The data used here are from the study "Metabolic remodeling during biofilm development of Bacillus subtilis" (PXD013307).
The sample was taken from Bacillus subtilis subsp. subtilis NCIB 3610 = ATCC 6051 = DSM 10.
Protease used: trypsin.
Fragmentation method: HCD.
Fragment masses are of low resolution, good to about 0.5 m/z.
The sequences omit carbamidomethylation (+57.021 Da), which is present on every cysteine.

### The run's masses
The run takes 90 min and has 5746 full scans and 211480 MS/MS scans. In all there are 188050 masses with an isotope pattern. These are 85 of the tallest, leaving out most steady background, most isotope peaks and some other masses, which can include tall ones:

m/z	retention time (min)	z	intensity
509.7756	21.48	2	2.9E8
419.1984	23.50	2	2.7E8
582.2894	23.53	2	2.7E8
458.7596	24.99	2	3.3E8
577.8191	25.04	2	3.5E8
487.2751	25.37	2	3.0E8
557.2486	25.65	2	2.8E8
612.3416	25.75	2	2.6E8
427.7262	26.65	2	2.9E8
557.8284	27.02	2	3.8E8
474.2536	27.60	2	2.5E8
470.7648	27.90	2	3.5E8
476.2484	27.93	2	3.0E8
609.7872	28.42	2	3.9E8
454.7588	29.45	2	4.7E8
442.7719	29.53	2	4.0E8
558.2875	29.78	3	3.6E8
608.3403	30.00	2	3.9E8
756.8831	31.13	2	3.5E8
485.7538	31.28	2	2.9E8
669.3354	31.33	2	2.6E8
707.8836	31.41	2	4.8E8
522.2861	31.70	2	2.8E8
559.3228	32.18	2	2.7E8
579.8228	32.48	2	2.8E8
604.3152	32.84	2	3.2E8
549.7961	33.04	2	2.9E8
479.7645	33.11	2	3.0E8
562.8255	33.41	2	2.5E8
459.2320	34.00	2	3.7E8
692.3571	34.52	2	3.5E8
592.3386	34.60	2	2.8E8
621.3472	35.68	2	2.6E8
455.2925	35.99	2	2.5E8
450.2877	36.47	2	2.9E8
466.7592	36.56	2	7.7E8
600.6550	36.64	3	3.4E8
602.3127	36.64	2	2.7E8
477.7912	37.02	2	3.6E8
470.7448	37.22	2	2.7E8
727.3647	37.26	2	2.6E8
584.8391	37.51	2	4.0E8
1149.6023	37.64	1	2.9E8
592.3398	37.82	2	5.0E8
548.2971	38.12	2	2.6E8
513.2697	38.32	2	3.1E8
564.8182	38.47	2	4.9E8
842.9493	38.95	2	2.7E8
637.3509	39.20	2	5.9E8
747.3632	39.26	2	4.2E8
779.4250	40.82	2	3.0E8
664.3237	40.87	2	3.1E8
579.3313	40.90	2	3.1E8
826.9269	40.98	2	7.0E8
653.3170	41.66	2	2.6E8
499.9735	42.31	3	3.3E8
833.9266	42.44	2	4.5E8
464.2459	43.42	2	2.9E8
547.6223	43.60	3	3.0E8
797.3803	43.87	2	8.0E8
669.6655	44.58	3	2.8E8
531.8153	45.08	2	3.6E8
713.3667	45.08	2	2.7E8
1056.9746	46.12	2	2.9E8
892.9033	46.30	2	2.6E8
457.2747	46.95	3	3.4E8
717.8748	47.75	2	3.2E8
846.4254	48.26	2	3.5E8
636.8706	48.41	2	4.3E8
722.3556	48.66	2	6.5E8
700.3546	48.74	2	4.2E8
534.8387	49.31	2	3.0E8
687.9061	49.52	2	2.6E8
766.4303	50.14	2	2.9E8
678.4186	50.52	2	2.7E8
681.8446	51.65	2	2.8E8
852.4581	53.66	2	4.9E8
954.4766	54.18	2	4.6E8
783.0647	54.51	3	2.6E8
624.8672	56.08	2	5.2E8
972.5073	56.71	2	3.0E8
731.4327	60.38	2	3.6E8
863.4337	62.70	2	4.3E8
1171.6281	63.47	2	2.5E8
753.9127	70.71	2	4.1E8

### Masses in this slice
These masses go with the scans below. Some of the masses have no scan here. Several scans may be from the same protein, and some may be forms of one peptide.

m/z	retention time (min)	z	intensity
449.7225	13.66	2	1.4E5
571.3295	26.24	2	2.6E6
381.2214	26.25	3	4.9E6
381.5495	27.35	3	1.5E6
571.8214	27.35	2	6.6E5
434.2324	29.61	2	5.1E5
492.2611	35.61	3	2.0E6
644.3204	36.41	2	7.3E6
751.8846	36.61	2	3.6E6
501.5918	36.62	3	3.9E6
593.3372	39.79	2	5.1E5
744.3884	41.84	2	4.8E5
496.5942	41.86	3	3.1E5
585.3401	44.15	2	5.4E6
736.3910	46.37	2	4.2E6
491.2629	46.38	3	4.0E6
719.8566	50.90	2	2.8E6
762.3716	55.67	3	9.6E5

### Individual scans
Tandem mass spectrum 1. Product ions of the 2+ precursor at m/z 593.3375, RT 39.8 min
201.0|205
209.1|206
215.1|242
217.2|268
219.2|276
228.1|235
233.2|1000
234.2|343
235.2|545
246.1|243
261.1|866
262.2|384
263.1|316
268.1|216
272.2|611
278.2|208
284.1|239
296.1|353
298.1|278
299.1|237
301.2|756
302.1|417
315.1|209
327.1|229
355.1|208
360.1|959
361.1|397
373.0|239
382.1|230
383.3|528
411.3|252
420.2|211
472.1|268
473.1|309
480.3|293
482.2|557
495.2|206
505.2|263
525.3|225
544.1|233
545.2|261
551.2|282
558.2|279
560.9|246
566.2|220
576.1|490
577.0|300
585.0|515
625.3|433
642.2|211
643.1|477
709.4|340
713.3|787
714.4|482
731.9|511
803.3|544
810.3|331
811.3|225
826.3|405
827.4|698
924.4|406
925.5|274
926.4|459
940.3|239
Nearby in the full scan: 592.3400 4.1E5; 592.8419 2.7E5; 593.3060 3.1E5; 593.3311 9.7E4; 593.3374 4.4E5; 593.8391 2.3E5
Candidates, best first:
1. M[+15.9949]LVIAGLGNPGK | secure, 99%
Protein: Peptidyl-tRNA hydrolase (pth, P37470)
Fragment annotation: {"233.2": "a2", "261.1": "b2", "284.1": "y3-NH3", "301.2": "y3", "360.1": "b3", "472.1": "y5", "473.1": "b4", "544.1": "b5", "642.2": "y7", "713.3": "y8", "826.3": "y9"}

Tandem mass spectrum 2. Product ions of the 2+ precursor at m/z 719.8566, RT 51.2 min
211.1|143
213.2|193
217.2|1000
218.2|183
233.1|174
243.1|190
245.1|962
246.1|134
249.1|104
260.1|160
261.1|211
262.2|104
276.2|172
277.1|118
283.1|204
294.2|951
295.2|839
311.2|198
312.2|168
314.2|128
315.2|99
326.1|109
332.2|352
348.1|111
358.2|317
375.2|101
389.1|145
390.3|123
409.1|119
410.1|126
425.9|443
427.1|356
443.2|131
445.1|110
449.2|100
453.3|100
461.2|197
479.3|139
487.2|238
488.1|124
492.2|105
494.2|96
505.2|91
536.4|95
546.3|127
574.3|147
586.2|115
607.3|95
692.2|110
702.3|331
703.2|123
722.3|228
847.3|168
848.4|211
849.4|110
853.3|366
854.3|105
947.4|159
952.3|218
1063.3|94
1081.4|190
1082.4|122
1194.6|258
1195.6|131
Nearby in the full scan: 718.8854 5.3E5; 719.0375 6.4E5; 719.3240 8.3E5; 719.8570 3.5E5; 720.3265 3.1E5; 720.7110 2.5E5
Candidates, best first:
1. PFLEVMNEFNAK | secure, 99%
Protein: Peptidyl-tRNA hydrolase (pth, P37470)
Fragment annotation: {"217.2": "a2", "245.1": "b2", "314.2": "y3-H2O", "332.2": "y3", "358.2": "b3", "461.2": "y4-H2O", "479.3": "y4", "487.2": "b4", "586.2": "b5", "722.3": "y6", "853.3": "y7", "854.3": "y7 iso1", "1081.4": "y9", "1082.4": "y9 iso1", "1194.6": "y10", "1195.6": "y10 iso1"}

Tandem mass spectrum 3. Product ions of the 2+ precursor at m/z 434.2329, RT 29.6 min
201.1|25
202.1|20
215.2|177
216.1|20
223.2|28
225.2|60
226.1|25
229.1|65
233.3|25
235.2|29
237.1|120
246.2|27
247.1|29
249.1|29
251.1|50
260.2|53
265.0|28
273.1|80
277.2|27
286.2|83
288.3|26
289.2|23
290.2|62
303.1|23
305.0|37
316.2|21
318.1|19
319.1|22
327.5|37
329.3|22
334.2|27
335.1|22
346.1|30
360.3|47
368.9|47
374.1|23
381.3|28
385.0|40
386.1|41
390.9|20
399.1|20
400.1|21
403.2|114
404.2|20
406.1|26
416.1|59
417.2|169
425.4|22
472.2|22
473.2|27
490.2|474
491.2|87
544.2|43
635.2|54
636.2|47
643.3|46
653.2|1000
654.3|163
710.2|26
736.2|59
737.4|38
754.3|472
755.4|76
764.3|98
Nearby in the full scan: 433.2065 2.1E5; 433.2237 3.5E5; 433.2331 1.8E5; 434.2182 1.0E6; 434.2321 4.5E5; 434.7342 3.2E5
Candidates, best first:
1. TLYLSDR | uncertain, 55%
2. another sequence or form | uncertain, 45%
Protein: Uncharacterized protein (J5227_18670, A0A8I1WFS8), if the peptide is right
Fragment annotation: {"215.2": "b2", "290.2": "y2", "472.2": "y4-H2O", "490.2": "y4", "653.2": "y5", "654.3": "y5 iso1"}

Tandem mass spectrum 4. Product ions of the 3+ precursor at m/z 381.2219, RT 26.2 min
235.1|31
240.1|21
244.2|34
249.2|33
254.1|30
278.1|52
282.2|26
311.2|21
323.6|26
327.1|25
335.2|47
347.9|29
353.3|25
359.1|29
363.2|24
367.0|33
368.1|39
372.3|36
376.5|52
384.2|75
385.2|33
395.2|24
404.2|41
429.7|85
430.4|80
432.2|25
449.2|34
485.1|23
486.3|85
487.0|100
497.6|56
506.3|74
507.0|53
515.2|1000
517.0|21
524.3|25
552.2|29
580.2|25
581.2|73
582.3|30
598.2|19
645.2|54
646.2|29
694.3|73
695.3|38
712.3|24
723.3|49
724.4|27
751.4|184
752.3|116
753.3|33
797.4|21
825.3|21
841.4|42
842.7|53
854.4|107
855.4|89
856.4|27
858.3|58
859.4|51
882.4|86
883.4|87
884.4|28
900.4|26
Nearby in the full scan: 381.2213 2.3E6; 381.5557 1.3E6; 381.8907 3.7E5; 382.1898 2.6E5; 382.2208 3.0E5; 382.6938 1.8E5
Candidates, best first:
1. IGIGRPVNGMK | secure, 99%
Protein: Peptidyl-tRNA hydrolase (pth, P37470)
Fragment annotation: {"278.1": "y2", "335.2": "y3", "429.7": "y8^2", "449.2": "y4", "486.3": "y9^2", "515.2": "y10^2", "645.2": "y6", "646.2": "y6 iso1"}

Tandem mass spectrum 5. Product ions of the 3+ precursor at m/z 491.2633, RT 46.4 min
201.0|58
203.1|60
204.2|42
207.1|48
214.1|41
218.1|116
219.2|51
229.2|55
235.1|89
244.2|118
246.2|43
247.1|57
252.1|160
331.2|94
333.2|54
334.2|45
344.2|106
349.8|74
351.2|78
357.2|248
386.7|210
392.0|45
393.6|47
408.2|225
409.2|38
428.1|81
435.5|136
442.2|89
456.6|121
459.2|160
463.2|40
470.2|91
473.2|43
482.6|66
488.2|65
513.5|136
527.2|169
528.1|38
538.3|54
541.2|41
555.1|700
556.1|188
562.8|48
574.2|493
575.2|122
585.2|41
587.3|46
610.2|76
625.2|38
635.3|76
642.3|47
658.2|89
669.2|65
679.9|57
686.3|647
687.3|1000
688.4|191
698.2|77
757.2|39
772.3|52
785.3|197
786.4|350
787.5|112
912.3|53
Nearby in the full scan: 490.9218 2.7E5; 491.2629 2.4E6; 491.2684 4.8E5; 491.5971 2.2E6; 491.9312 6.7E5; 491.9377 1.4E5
Candidates, best first:
1. HNVGFMVIDQLAK | secure, 99%
Protein: Peptidyl-tRNA hydrolase (pth, P37470)
Fragment annotation: {"201.0": "y2-NH3", "218.1": "y2", "235.1": "b2-NH3", "252.1": "b2", "331.2": "y3", "333.2": "b3-H2O", "351.2": "b3", "408.2": "b4", "409.2": "b4 iso1", "442.2": "y4-NH3", "459.2": "y4", "527.2": "a5", "555.1": "b5", "556.1": "b5 iso1", "574.2": "y5", "575.2": "y5 iso1", "686.3": "b6", "687.3": "y6", "688.4": "y6 iso1", "785.3": "b7", "786.4": "y7", "787.5": "y7 iso1"}

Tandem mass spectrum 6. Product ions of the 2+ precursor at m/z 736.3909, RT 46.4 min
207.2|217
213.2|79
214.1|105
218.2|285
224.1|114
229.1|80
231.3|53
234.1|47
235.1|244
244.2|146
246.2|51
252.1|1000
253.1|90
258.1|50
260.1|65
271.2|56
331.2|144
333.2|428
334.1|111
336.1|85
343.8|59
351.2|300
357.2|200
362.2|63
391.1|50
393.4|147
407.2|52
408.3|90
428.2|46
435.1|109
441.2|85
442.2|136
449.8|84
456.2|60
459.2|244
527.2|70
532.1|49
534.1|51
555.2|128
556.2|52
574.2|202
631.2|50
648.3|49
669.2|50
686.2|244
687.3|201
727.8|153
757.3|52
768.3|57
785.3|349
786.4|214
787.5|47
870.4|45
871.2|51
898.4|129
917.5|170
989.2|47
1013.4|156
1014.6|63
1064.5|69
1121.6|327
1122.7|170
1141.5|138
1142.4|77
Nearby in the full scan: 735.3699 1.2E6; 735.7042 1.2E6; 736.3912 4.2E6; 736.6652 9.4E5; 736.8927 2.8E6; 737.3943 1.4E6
Same neutral mass as scan 5, in a different charge state and at about the same time. Shared peaks include that scan's b5, b6, b7, y2, y3, y4, y5 and y7.
Candidates, best first:
1. HNVGFMVIDQLAK | secure, 99%
Protein: Peptidyl-tRNA hydrolase (pth, P37470)
Fragment annotation: {"218.2": "y2", "224.1": "a2", "234.1": "b2-H2O", "235.1": "b2-NH3", "252.1": "b2", "331.2": "y3", "333.2": "b3-H2O", "351.2": "b3", "391.1": "b4-NH3", "408.3": "b4", "441.2": "y4-H2O", "442.2": "y4-NH3", "449.8": "b8^2", "459.2": "y4", "527.2": "a5", "555.2": "b5", "574.2": "y5", "669.2": "b6-NH3", "686.2": "b6", "757.3": "a7", "768.3": "b7-NH3", "785.3": "b7", "786.4": "y7", "787.5": "y7 iso1", "870.4": "a8", "898.4": "b8", "917.5": "y8", "1013.4": "b9", "1064.5": "y9", "1121.6": "y10", "1122.7": "y10 iso1", "1141.5": "b10", "1142.4": "b10 iso1"}

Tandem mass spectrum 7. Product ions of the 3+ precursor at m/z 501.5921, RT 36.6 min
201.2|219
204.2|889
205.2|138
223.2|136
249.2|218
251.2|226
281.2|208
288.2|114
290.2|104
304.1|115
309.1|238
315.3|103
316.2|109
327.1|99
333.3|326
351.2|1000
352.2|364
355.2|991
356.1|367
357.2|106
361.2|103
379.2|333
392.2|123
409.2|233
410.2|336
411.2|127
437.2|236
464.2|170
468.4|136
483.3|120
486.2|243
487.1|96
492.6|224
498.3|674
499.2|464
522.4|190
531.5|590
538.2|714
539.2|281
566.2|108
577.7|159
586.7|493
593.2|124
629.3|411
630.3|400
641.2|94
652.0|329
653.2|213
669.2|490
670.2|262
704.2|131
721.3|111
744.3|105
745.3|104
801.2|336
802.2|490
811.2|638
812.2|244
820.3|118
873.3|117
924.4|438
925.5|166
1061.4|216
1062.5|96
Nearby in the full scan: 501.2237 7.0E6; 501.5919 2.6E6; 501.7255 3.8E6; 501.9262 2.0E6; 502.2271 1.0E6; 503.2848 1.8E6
Candidates, best first:
1. SLIQHLGTSEFDR | secure, 99%
Protein: Peptidyl-tRNA hydrolase (pth, P37470)
Fragment annotation: {"201.2": "b2", "290.2": "y2", "327.1": "y5^2", "437.2": "y3", "531.5": "y9^2", "566.2": "y4", "652.0": "y11^2", "811.2": "y7", "812.2": "y7 iso1", "924.4": "y8", "925.5": "y8 iso1", "1061.4": "y9", "1062.5": "y9 iso1"}

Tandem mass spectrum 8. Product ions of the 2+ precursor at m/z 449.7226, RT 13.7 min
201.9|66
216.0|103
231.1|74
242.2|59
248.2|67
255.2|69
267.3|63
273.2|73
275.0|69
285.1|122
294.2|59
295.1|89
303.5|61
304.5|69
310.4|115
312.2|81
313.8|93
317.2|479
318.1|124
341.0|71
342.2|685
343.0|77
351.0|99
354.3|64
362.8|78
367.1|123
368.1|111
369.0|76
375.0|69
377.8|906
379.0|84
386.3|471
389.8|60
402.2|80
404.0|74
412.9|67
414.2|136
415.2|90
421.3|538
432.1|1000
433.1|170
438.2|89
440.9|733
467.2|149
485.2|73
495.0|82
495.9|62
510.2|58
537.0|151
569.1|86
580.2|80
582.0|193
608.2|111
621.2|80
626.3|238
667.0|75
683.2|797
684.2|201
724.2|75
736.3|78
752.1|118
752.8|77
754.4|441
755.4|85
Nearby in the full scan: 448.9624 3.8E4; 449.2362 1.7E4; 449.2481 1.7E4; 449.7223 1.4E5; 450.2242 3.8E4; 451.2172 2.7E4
Candidates, best first:
1. GSAGGHN[+0.9840]GIK | secure, 98%
Protein: Peptidyl-tRNA hydrolase (pth, P37470)
Fragment annotation: {"216.0": "b3", "273.2": "b4", "285.1": "y5^2", "313.8": "y6^2", "317.2": "y3", "342.2": "y7^2", "377.8": "y8^2", "414.2": "y4-H2O", "421.3": "y9^2", "432.1": "y4", "433.1": "y4 iso1", "440.9": "precursor-H2O^2", "467.2": "b6", "569.1": "y5", "582.0": "b7", "621.2": "b8-H2O", "626.3": "y6", "683.2": "y7", "684.2": "y7 iso1", "724.2": "a9", "752.1": "b9", "754.4": "y8", "755.4": "y8 iso1"}

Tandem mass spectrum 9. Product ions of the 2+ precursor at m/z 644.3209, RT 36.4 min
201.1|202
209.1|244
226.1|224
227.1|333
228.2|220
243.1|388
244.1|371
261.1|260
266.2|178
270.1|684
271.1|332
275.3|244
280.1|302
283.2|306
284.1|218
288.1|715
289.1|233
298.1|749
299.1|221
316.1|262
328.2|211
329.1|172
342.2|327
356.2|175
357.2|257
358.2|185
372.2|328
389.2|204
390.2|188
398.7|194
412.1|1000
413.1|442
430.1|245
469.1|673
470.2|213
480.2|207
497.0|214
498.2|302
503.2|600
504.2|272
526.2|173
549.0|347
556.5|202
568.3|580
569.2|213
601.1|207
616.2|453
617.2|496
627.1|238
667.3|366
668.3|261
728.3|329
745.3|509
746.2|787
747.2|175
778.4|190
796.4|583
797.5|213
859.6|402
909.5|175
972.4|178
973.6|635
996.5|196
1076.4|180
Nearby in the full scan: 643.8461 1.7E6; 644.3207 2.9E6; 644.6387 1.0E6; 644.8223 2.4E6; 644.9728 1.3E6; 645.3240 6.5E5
Candidates, best first:
1. EWNIELNQNK | secure, 99%
Protein: Peptidyl-tRNA hydrolase (pth, P37470)
Fragment annotation: {"243.1": "y2-H2O", "261.1": "y2", "288.1": "a2", "316.1": "b2", "389.2": "y3", "412.1": "b3-H2O", "430.1": "b3", "503.2": "y4", "504.2": "y4 iso1", "526.2": "b4-NH3", "616.2": "y5", "745.3": "y6", "972.4": "y8"}

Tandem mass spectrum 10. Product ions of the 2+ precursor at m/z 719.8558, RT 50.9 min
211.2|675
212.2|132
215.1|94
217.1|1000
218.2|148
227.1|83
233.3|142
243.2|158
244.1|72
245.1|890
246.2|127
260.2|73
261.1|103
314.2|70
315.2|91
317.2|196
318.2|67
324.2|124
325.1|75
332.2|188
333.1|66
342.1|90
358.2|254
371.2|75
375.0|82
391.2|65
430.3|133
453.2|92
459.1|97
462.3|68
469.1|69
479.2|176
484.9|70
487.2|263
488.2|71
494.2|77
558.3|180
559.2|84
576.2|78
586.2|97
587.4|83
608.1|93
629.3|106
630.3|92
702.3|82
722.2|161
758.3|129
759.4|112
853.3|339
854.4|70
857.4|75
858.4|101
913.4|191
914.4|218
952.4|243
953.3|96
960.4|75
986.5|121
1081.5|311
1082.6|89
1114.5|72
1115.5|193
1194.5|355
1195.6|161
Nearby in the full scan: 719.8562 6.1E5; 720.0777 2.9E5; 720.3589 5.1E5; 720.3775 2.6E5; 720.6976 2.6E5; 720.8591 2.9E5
Same precursor as scan 2 and at about the same time. Shared peaks include scan 2's b4, b5, y3, y4, y6, y7, y9 and y10.
Candidates, best first:
1. PFLEVMNEFNAK | secure, 99%
Protein: Peptidyl-tRNA hydrolase (pth, P37470)
Fragment annotation: {"217.1": "a2", "218.2": "y2", "227.1": "b2-H2O", "245.1": "b2", "314.2": "y3-H2O", "315.2": "y3-NH3", "332.2": "y3", "358.2": "b3", "462.3": "y4-NH3", "469.1": "b4-H2O", "479.2": "y4", "487.2": "b4", "488.2": "b4 iso1", "558.3": "a5", "586.2": "b5", "722.2": "y6", "853.3": "y7", "854.4": "y7 iso1", "952.4": "y8", "953.3": "y8 iso1", "960.4": "b8", "1081.5": "y9", "1082.6": "y9 iso1", "1194.5": "y10", "1195.6": "y10 iso1"}

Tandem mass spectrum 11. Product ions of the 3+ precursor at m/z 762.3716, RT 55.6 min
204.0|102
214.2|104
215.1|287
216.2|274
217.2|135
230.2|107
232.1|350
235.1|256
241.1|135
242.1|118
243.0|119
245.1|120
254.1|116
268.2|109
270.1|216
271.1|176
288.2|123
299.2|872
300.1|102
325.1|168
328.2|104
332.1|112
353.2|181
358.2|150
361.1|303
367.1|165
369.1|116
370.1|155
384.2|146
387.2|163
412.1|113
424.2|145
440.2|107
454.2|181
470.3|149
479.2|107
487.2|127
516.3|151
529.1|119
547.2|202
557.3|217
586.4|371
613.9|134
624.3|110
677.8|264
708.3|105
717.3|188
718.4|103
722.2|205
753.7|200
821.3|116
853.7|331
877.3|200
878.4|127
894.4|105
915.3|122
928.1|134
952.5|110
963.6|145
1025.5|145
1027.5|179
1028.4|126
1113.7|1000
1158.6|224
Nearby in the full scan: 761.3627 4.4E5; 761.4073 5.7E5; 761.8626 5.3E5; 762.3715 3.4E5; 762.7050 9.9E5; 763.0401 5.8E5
Against scan 2, this peptide measures about 846.39 Da heavier. The peaks in common include scan 2's y3, y4, y6 and y7.
Candidates, best first:
1. ACEASLSKPFLEVMNEFNAK | probable, 90%
Protein: Peptidyl-tRNA hydrolase (pth, P37470)
Fragment annotation: {"204.0": "a2", "232.1": "b2", "332.1": "y3", "361.1": "b3", "424.2": "b8^2", "479.2": "y4", "722.2": "y6", "853.7": "y7", "952.5": "y8", "1027.5": "y18^2"}

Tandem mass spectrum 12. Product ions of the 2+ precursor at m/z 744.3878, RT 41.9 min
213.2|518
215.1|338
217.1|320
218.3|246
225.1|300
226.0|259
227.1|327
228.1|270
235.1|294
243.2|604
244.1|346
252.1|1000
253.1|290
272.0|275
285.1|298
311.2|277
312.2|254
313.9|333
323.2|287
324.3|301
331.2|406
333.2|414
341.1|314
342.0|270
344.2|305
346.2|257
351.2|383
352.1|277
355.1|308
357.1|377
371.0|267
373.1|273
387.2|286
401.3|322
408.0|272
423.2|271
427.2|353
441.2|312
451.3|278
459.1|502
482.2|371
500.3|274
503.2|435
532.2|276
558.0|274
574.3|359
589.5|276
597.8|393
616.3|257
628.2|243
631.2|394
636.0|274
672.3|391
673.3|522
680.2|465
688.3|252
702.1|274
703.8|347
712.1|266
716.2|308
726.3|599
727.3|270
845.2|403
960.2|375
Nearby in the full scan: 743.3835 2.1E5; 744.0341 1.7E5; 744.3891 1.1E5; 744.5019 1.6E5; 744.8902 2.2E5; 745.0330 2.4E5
Compared with scan 5, the neutral mass is about 15.99 Da heavier. Recurring here: scan 5's b2, b3, b4, y3, y4 and y5. Shifted by that mass: scan 5's b6 to 702.1.
Candidates, best first:
1. HNVGFM[+15.9949]VIDQLAK | secure, 99%
Protein: Peptidyl-tRNA hydrolase (pth, P37470)
Fragment annotation: {"235.1": "b2-NH3", "252.1": "b2", "323.2": "a3", "331.2": "y3", "344.2": "y6^2", "351.2": "b3", "408.0": "b4", "459.1": "y4", "574.3": "y5", "702.1": "b6"}

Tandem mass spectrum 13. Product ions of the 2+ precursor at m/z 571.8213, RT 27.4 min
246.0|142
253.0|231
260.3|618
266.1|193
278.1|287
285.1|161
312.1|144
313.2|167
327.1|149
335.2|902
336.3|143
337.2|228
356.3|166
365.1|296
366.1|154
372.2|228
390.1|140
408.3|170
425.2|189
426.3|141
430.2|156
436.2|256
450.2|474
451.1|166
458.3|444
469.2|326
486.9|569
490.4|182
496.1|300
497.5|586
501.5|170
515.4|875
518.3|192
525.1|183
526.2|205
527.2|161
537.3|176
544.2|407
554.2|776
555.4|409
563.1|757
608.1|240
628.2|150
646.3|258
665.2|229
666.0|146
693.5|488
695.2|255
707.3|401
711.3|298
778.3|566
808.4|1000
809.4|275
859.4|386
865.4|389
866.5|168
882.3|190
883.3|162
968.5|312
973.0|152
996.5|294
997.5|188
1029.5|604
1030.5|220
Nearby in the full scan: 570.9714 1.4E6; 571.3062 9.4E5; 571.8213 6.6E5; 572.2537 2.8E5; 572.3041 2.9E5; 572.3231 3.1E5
Against scan 4, this peptide measures about 0.98 Da heavier. Recurring here: scan 4's y2, y3, y8^2 and y10^2.
Candidates, best first:
1. IGIGRPVN[+0.9840]GMK | secure, 99%
Protein: Peptidyl-tRNA hydrolase (pth, P37470)
Fragment annotation: {"266.1": "b3-H2O", "278.1": "y2", "313.2": "a4", "335.2": "y3", "430.2": "y8^2", "450.2": "y4", "451.1": "y4 iso1", "486.9": "y9^2", "515.4": "y10^2", "563.1": "precursor-H2O^2", "646.3": "y6", "693.5": "b7", "808.4": "b8", "809.4": "b8 iso1", "859.4": "y8", "865.4": "b9", "866.5": "b9 iso1", "996.5": "b10", "997.5": "b10 iso1", "1029.5": "y10", "1030.5": "y10 iso1"}

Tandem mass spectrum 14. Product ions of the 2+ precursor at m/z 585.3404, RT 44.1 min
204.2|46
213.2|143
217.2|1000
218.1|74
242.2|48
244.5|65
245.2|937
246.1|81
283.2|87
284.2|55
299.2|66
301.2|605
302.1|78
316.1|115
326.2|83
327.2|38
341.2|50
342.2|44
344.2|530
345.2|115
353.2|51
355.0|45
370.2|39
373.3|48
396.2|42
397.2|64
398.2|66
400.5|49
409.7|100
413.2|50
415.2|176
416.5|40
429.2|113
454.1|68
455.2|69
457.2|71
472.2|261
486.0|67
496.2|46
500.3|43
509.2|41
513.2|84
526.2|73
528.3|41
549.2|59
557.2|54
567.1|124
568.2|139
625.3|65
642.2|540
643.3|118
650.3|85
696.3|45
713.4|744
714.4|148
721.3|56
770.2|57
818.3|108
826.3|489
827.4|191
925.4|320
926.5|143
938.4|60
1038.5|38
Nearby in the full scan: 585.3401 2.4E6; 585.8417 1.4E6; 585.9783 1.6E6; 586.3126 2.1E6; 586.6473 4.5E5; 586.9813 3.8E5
Compared with scan 1, this peptide measures about 15.99 Da lighter. Shared peaks include that scan's y3, y5, y7, y8 and y9. Moved by the same mass: scan 1's b2 to 245.2, b3 to 344.2, b4 to 457.2, b5 to 528.3.
Candidates, best first:
1. MLVIAGLGNPGK | secure, 99%
Protein: Peptidyl-tRNA hydrolase (pth, P37470)
Fragment annotation: {"204.2": "y2", "217.2": "a2", "245.2": "b2", "283.2": "y3-H2O", "301.2": "y3", "316.1": "a3", "326.2": "b3-H2O", "344.2": "b3", "397.2": "y4-H2O", "398.2": "y4-NH3", "415.2": "y4", "429.2": "a4", "454.1": "y5-H2O", "455.2": "y5-NH3", "457.2": "b4", "472.2": "y5", "500.3": "a5", "528.3": "b5", "567.1": "b6-H2O or y6-H2O", "625.3": "y7-NH3", "642.2": "y7", "643.3": "y7 iso1", "696.3": "y8-NH3", "713.4": "y8", "714.4": "y8 iso1", "826.3": "y9", "827.4": "y9 iso1", "925.4": "y10", "926.5": "y10 iso1", "1038.5": "y11"}

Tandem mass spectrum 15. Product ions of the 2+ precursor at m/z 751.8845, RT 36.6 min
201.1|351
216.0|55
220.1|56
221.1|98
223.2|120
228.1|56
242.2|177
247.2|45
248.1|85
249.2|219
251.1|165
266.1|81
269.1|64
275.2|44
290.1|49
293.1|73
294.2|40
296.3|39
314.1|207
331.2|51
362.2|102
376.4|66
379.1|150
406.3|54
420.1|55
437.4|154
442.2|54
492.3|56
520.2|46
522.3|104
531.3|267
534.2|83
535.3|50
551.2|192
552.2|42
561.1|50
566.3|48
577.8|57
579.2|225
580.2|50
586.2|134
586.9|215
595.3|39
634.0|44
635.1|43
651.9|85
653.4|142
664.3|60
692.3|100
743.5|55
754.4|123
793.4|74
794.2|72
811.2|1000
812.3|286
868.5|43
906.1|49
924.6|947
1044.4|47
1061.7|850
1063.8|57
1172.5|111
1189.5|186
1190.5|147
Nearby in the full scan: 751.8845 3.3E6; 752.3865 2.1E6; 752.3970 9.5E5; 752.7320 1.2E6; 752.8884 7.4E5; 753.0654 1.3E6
Same neutral mass as scan 7, in a different charge state and at about the same time. Recurring here: scan 7's y2, y3, y4, y7, y8, y9, y9^2 and y11^2.
Candidates, best first:
1. SLIQHLGTSEFDR | secure, 99%
Protein: Peptidyl-tRNA hydrolase (pth, P37470)
Fragment annotation: {"201.1": "b2", "290.1": "y2", "296.3": "b3-H2O", "314.1": "b3", "406.3": "y7^2", "420.1": "y3-NH3", "437.4": "y3", "442.2": "b4", "522.3": "y9-H2O^2", "531.3": "y9^2", "551.2": "a5", "566.3": "y4", "579.2": "b5", "580.2": "b5 iso1", "595.3": "y10^2", "651.9": "y11^2", "653.4": "y5", "692.3": "b6", "754.4": "y6", "793.4": "y7-H2O", "811.2": "y7", "812.3": "y7 iso1", "924.6": "y8", "1044.4": "y9-NH3", "1061.7": "y9", "1172.5": "y10-NH3", "1189.5": "y10", "1190.5": "y10 iso1"}

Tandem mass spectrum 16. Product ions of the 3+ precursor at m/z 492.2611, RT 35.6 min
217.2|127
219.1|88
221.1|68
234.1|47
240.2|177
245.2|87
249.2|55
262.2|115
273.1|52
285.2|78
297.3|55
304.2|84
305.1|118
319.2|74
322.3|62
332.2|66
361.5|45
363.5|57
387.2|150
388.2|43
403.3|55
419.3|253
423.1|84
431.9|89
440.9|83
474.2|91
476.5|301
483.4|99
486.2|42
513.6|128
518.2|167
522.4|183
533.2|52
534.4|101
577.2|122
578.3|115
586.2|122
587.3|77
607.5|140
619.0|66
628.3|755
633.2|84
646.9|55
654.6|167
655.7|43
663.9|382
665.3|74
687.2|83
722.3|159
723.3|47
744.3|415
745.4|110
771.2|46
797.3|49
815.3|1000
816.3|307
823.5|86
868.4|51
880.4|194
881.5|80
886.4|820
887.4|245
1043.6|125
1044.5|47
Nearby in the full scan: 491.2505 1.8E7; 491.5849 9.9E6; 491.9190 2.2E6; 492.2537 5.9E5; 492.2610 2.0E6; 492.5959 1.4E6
Candidates, best first:
1. FNGLYGTGFVSGKK | secure, 99%
Protein: Peptidyl-tRNA hydrolase (pth, P37470)
Fragment annotation: {"234.1": "a2", "262.2": "b2", "319.2": "b3", "332.2": "y3", "403.3": "y8-H2O^2", "419.3": "y4", "440.9": "y9^2", "518.2": "y5", "522.4": "y10^2", "577.2": "b5-H2O", "607.5": "y12^2", "665.3": "y6", "722.3": "y7", "723.3": "y7 iso1", "823.5": "y8", "880.4": "y9", "881.5": "y9 iso1", "1043.6": "y10", "1044.5": "y10 iso1"}

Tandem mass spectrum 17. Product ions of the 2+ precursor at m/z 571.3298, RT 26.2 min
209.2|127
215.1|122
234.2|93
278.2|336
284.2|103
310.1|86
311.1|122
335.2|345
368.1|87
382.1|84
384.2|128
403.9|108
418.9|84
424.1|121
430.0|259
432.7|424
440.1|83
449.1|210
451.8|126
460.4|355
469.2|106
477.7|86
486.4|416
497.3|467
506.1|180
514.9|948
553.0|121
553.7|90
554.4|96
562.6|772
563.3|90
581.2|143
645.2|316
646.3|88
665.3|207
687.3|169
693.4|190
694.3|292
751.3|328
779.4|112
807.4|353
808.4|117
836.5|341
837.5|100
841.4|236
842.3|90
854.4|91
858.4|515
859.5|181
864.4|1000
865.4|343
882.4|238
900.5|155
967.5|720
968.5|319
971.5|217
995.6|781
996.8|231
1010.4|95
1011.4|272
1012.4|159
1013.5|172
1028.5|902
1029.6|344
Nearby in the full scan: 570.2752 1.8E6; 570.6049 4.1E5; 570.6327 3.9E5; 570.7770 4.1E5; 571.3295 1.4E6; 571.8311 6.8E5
The same neutral mass as scan 4, in a different charge state and at about the same time. Shared peaks include that scan's y2, y3, y4, y6, y9^2 and y10^2.
Candidates, best first:
1. IGIGRPVNGMK | secure, 99%
Protein: Peptidyl-tRNA hydrolase (pth, P37470)
Fragment annotation: {"278.2": "y2", "284.2": "b3", "335.2": "y3", "432.7": "b9^2", "449.1": "y4", "486.4": "y9^2", "497.3": "b5", "514.9": "y10^2", "562.6": "precursor-H2O^2", "645.2": "y6", "646.3": "y6 iso1", "693.4": "b7", "807.4": "b8", "808.4": "b8 iso1", "841.4": "y8-NH3", "842.3": "y8-NH3 iso1", "858.4": "y8", "859.5": "y8 iso1", "864.4": "b9", "865.4": "b9 iso1", "971.5": "y9", "995.6": "b10", "996.8": "b10 iso1", "1028.5": "y10", "1029.6": "y10 iso1"}

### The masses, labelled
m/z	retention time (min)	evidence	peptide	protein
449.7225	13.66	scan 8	GSAGGHN[+0.9840]GIK	pth
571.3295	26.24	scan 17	IGIGRPVNGMK	pth
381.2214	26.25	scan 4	IGIGRPVNGMK	pth
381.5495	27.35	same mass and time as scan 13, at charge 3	IGIGRPVN[+0.9840]GMK	pth
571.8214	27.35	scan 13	IGIGRPVN[+0.9840]GMK	pth
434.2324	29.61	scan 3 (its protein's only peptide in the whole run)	TLYLSDR (uncertain)	Uncharacterized protein (A0A8I1WFS8), if the peptide is right (rests on one peptide)
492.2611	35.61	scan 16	FNGLYGTGFVSGKK	pth
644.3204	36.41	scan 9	EWNIELNQNK	pth
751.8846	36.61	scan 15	SLIQHLGTSEFDR	pth
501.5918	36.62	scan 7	SLIQHLGTSEFDR	pth
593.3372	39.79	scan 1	M[+15.9949]LVIAGLGNPGK	pth
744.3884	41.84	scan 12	HNVGFM[+15.9949]VIDQLAK	pth
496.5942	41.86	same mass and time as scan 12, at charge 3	HNVGFM[+15.9949]VIDQLAK	pth
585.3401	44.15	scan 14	MLVIAGLGNPGK	pth
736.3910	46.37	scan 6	HNVGFMVIDQLAK	pth
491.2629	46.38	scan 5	HNVGFMVIDQLAK	pth
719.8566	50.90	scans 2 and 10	PFLEVMNEFNAK	pth
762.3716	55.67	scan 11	ACEASLSKPFLEVMNEFNAK	pth

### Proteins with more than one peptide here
- Scans 1, 2, 4, 5, 6, 7, 8, 9, 10, 11, 12, 13, 14, 15, 16 and 17: 9 peptides of Peptidyl-tRNA hydrolase (pth, P37470). These scans cover residues 1-12, 19-55, 106-128, 131-141 and 168-187 of its 188 residues.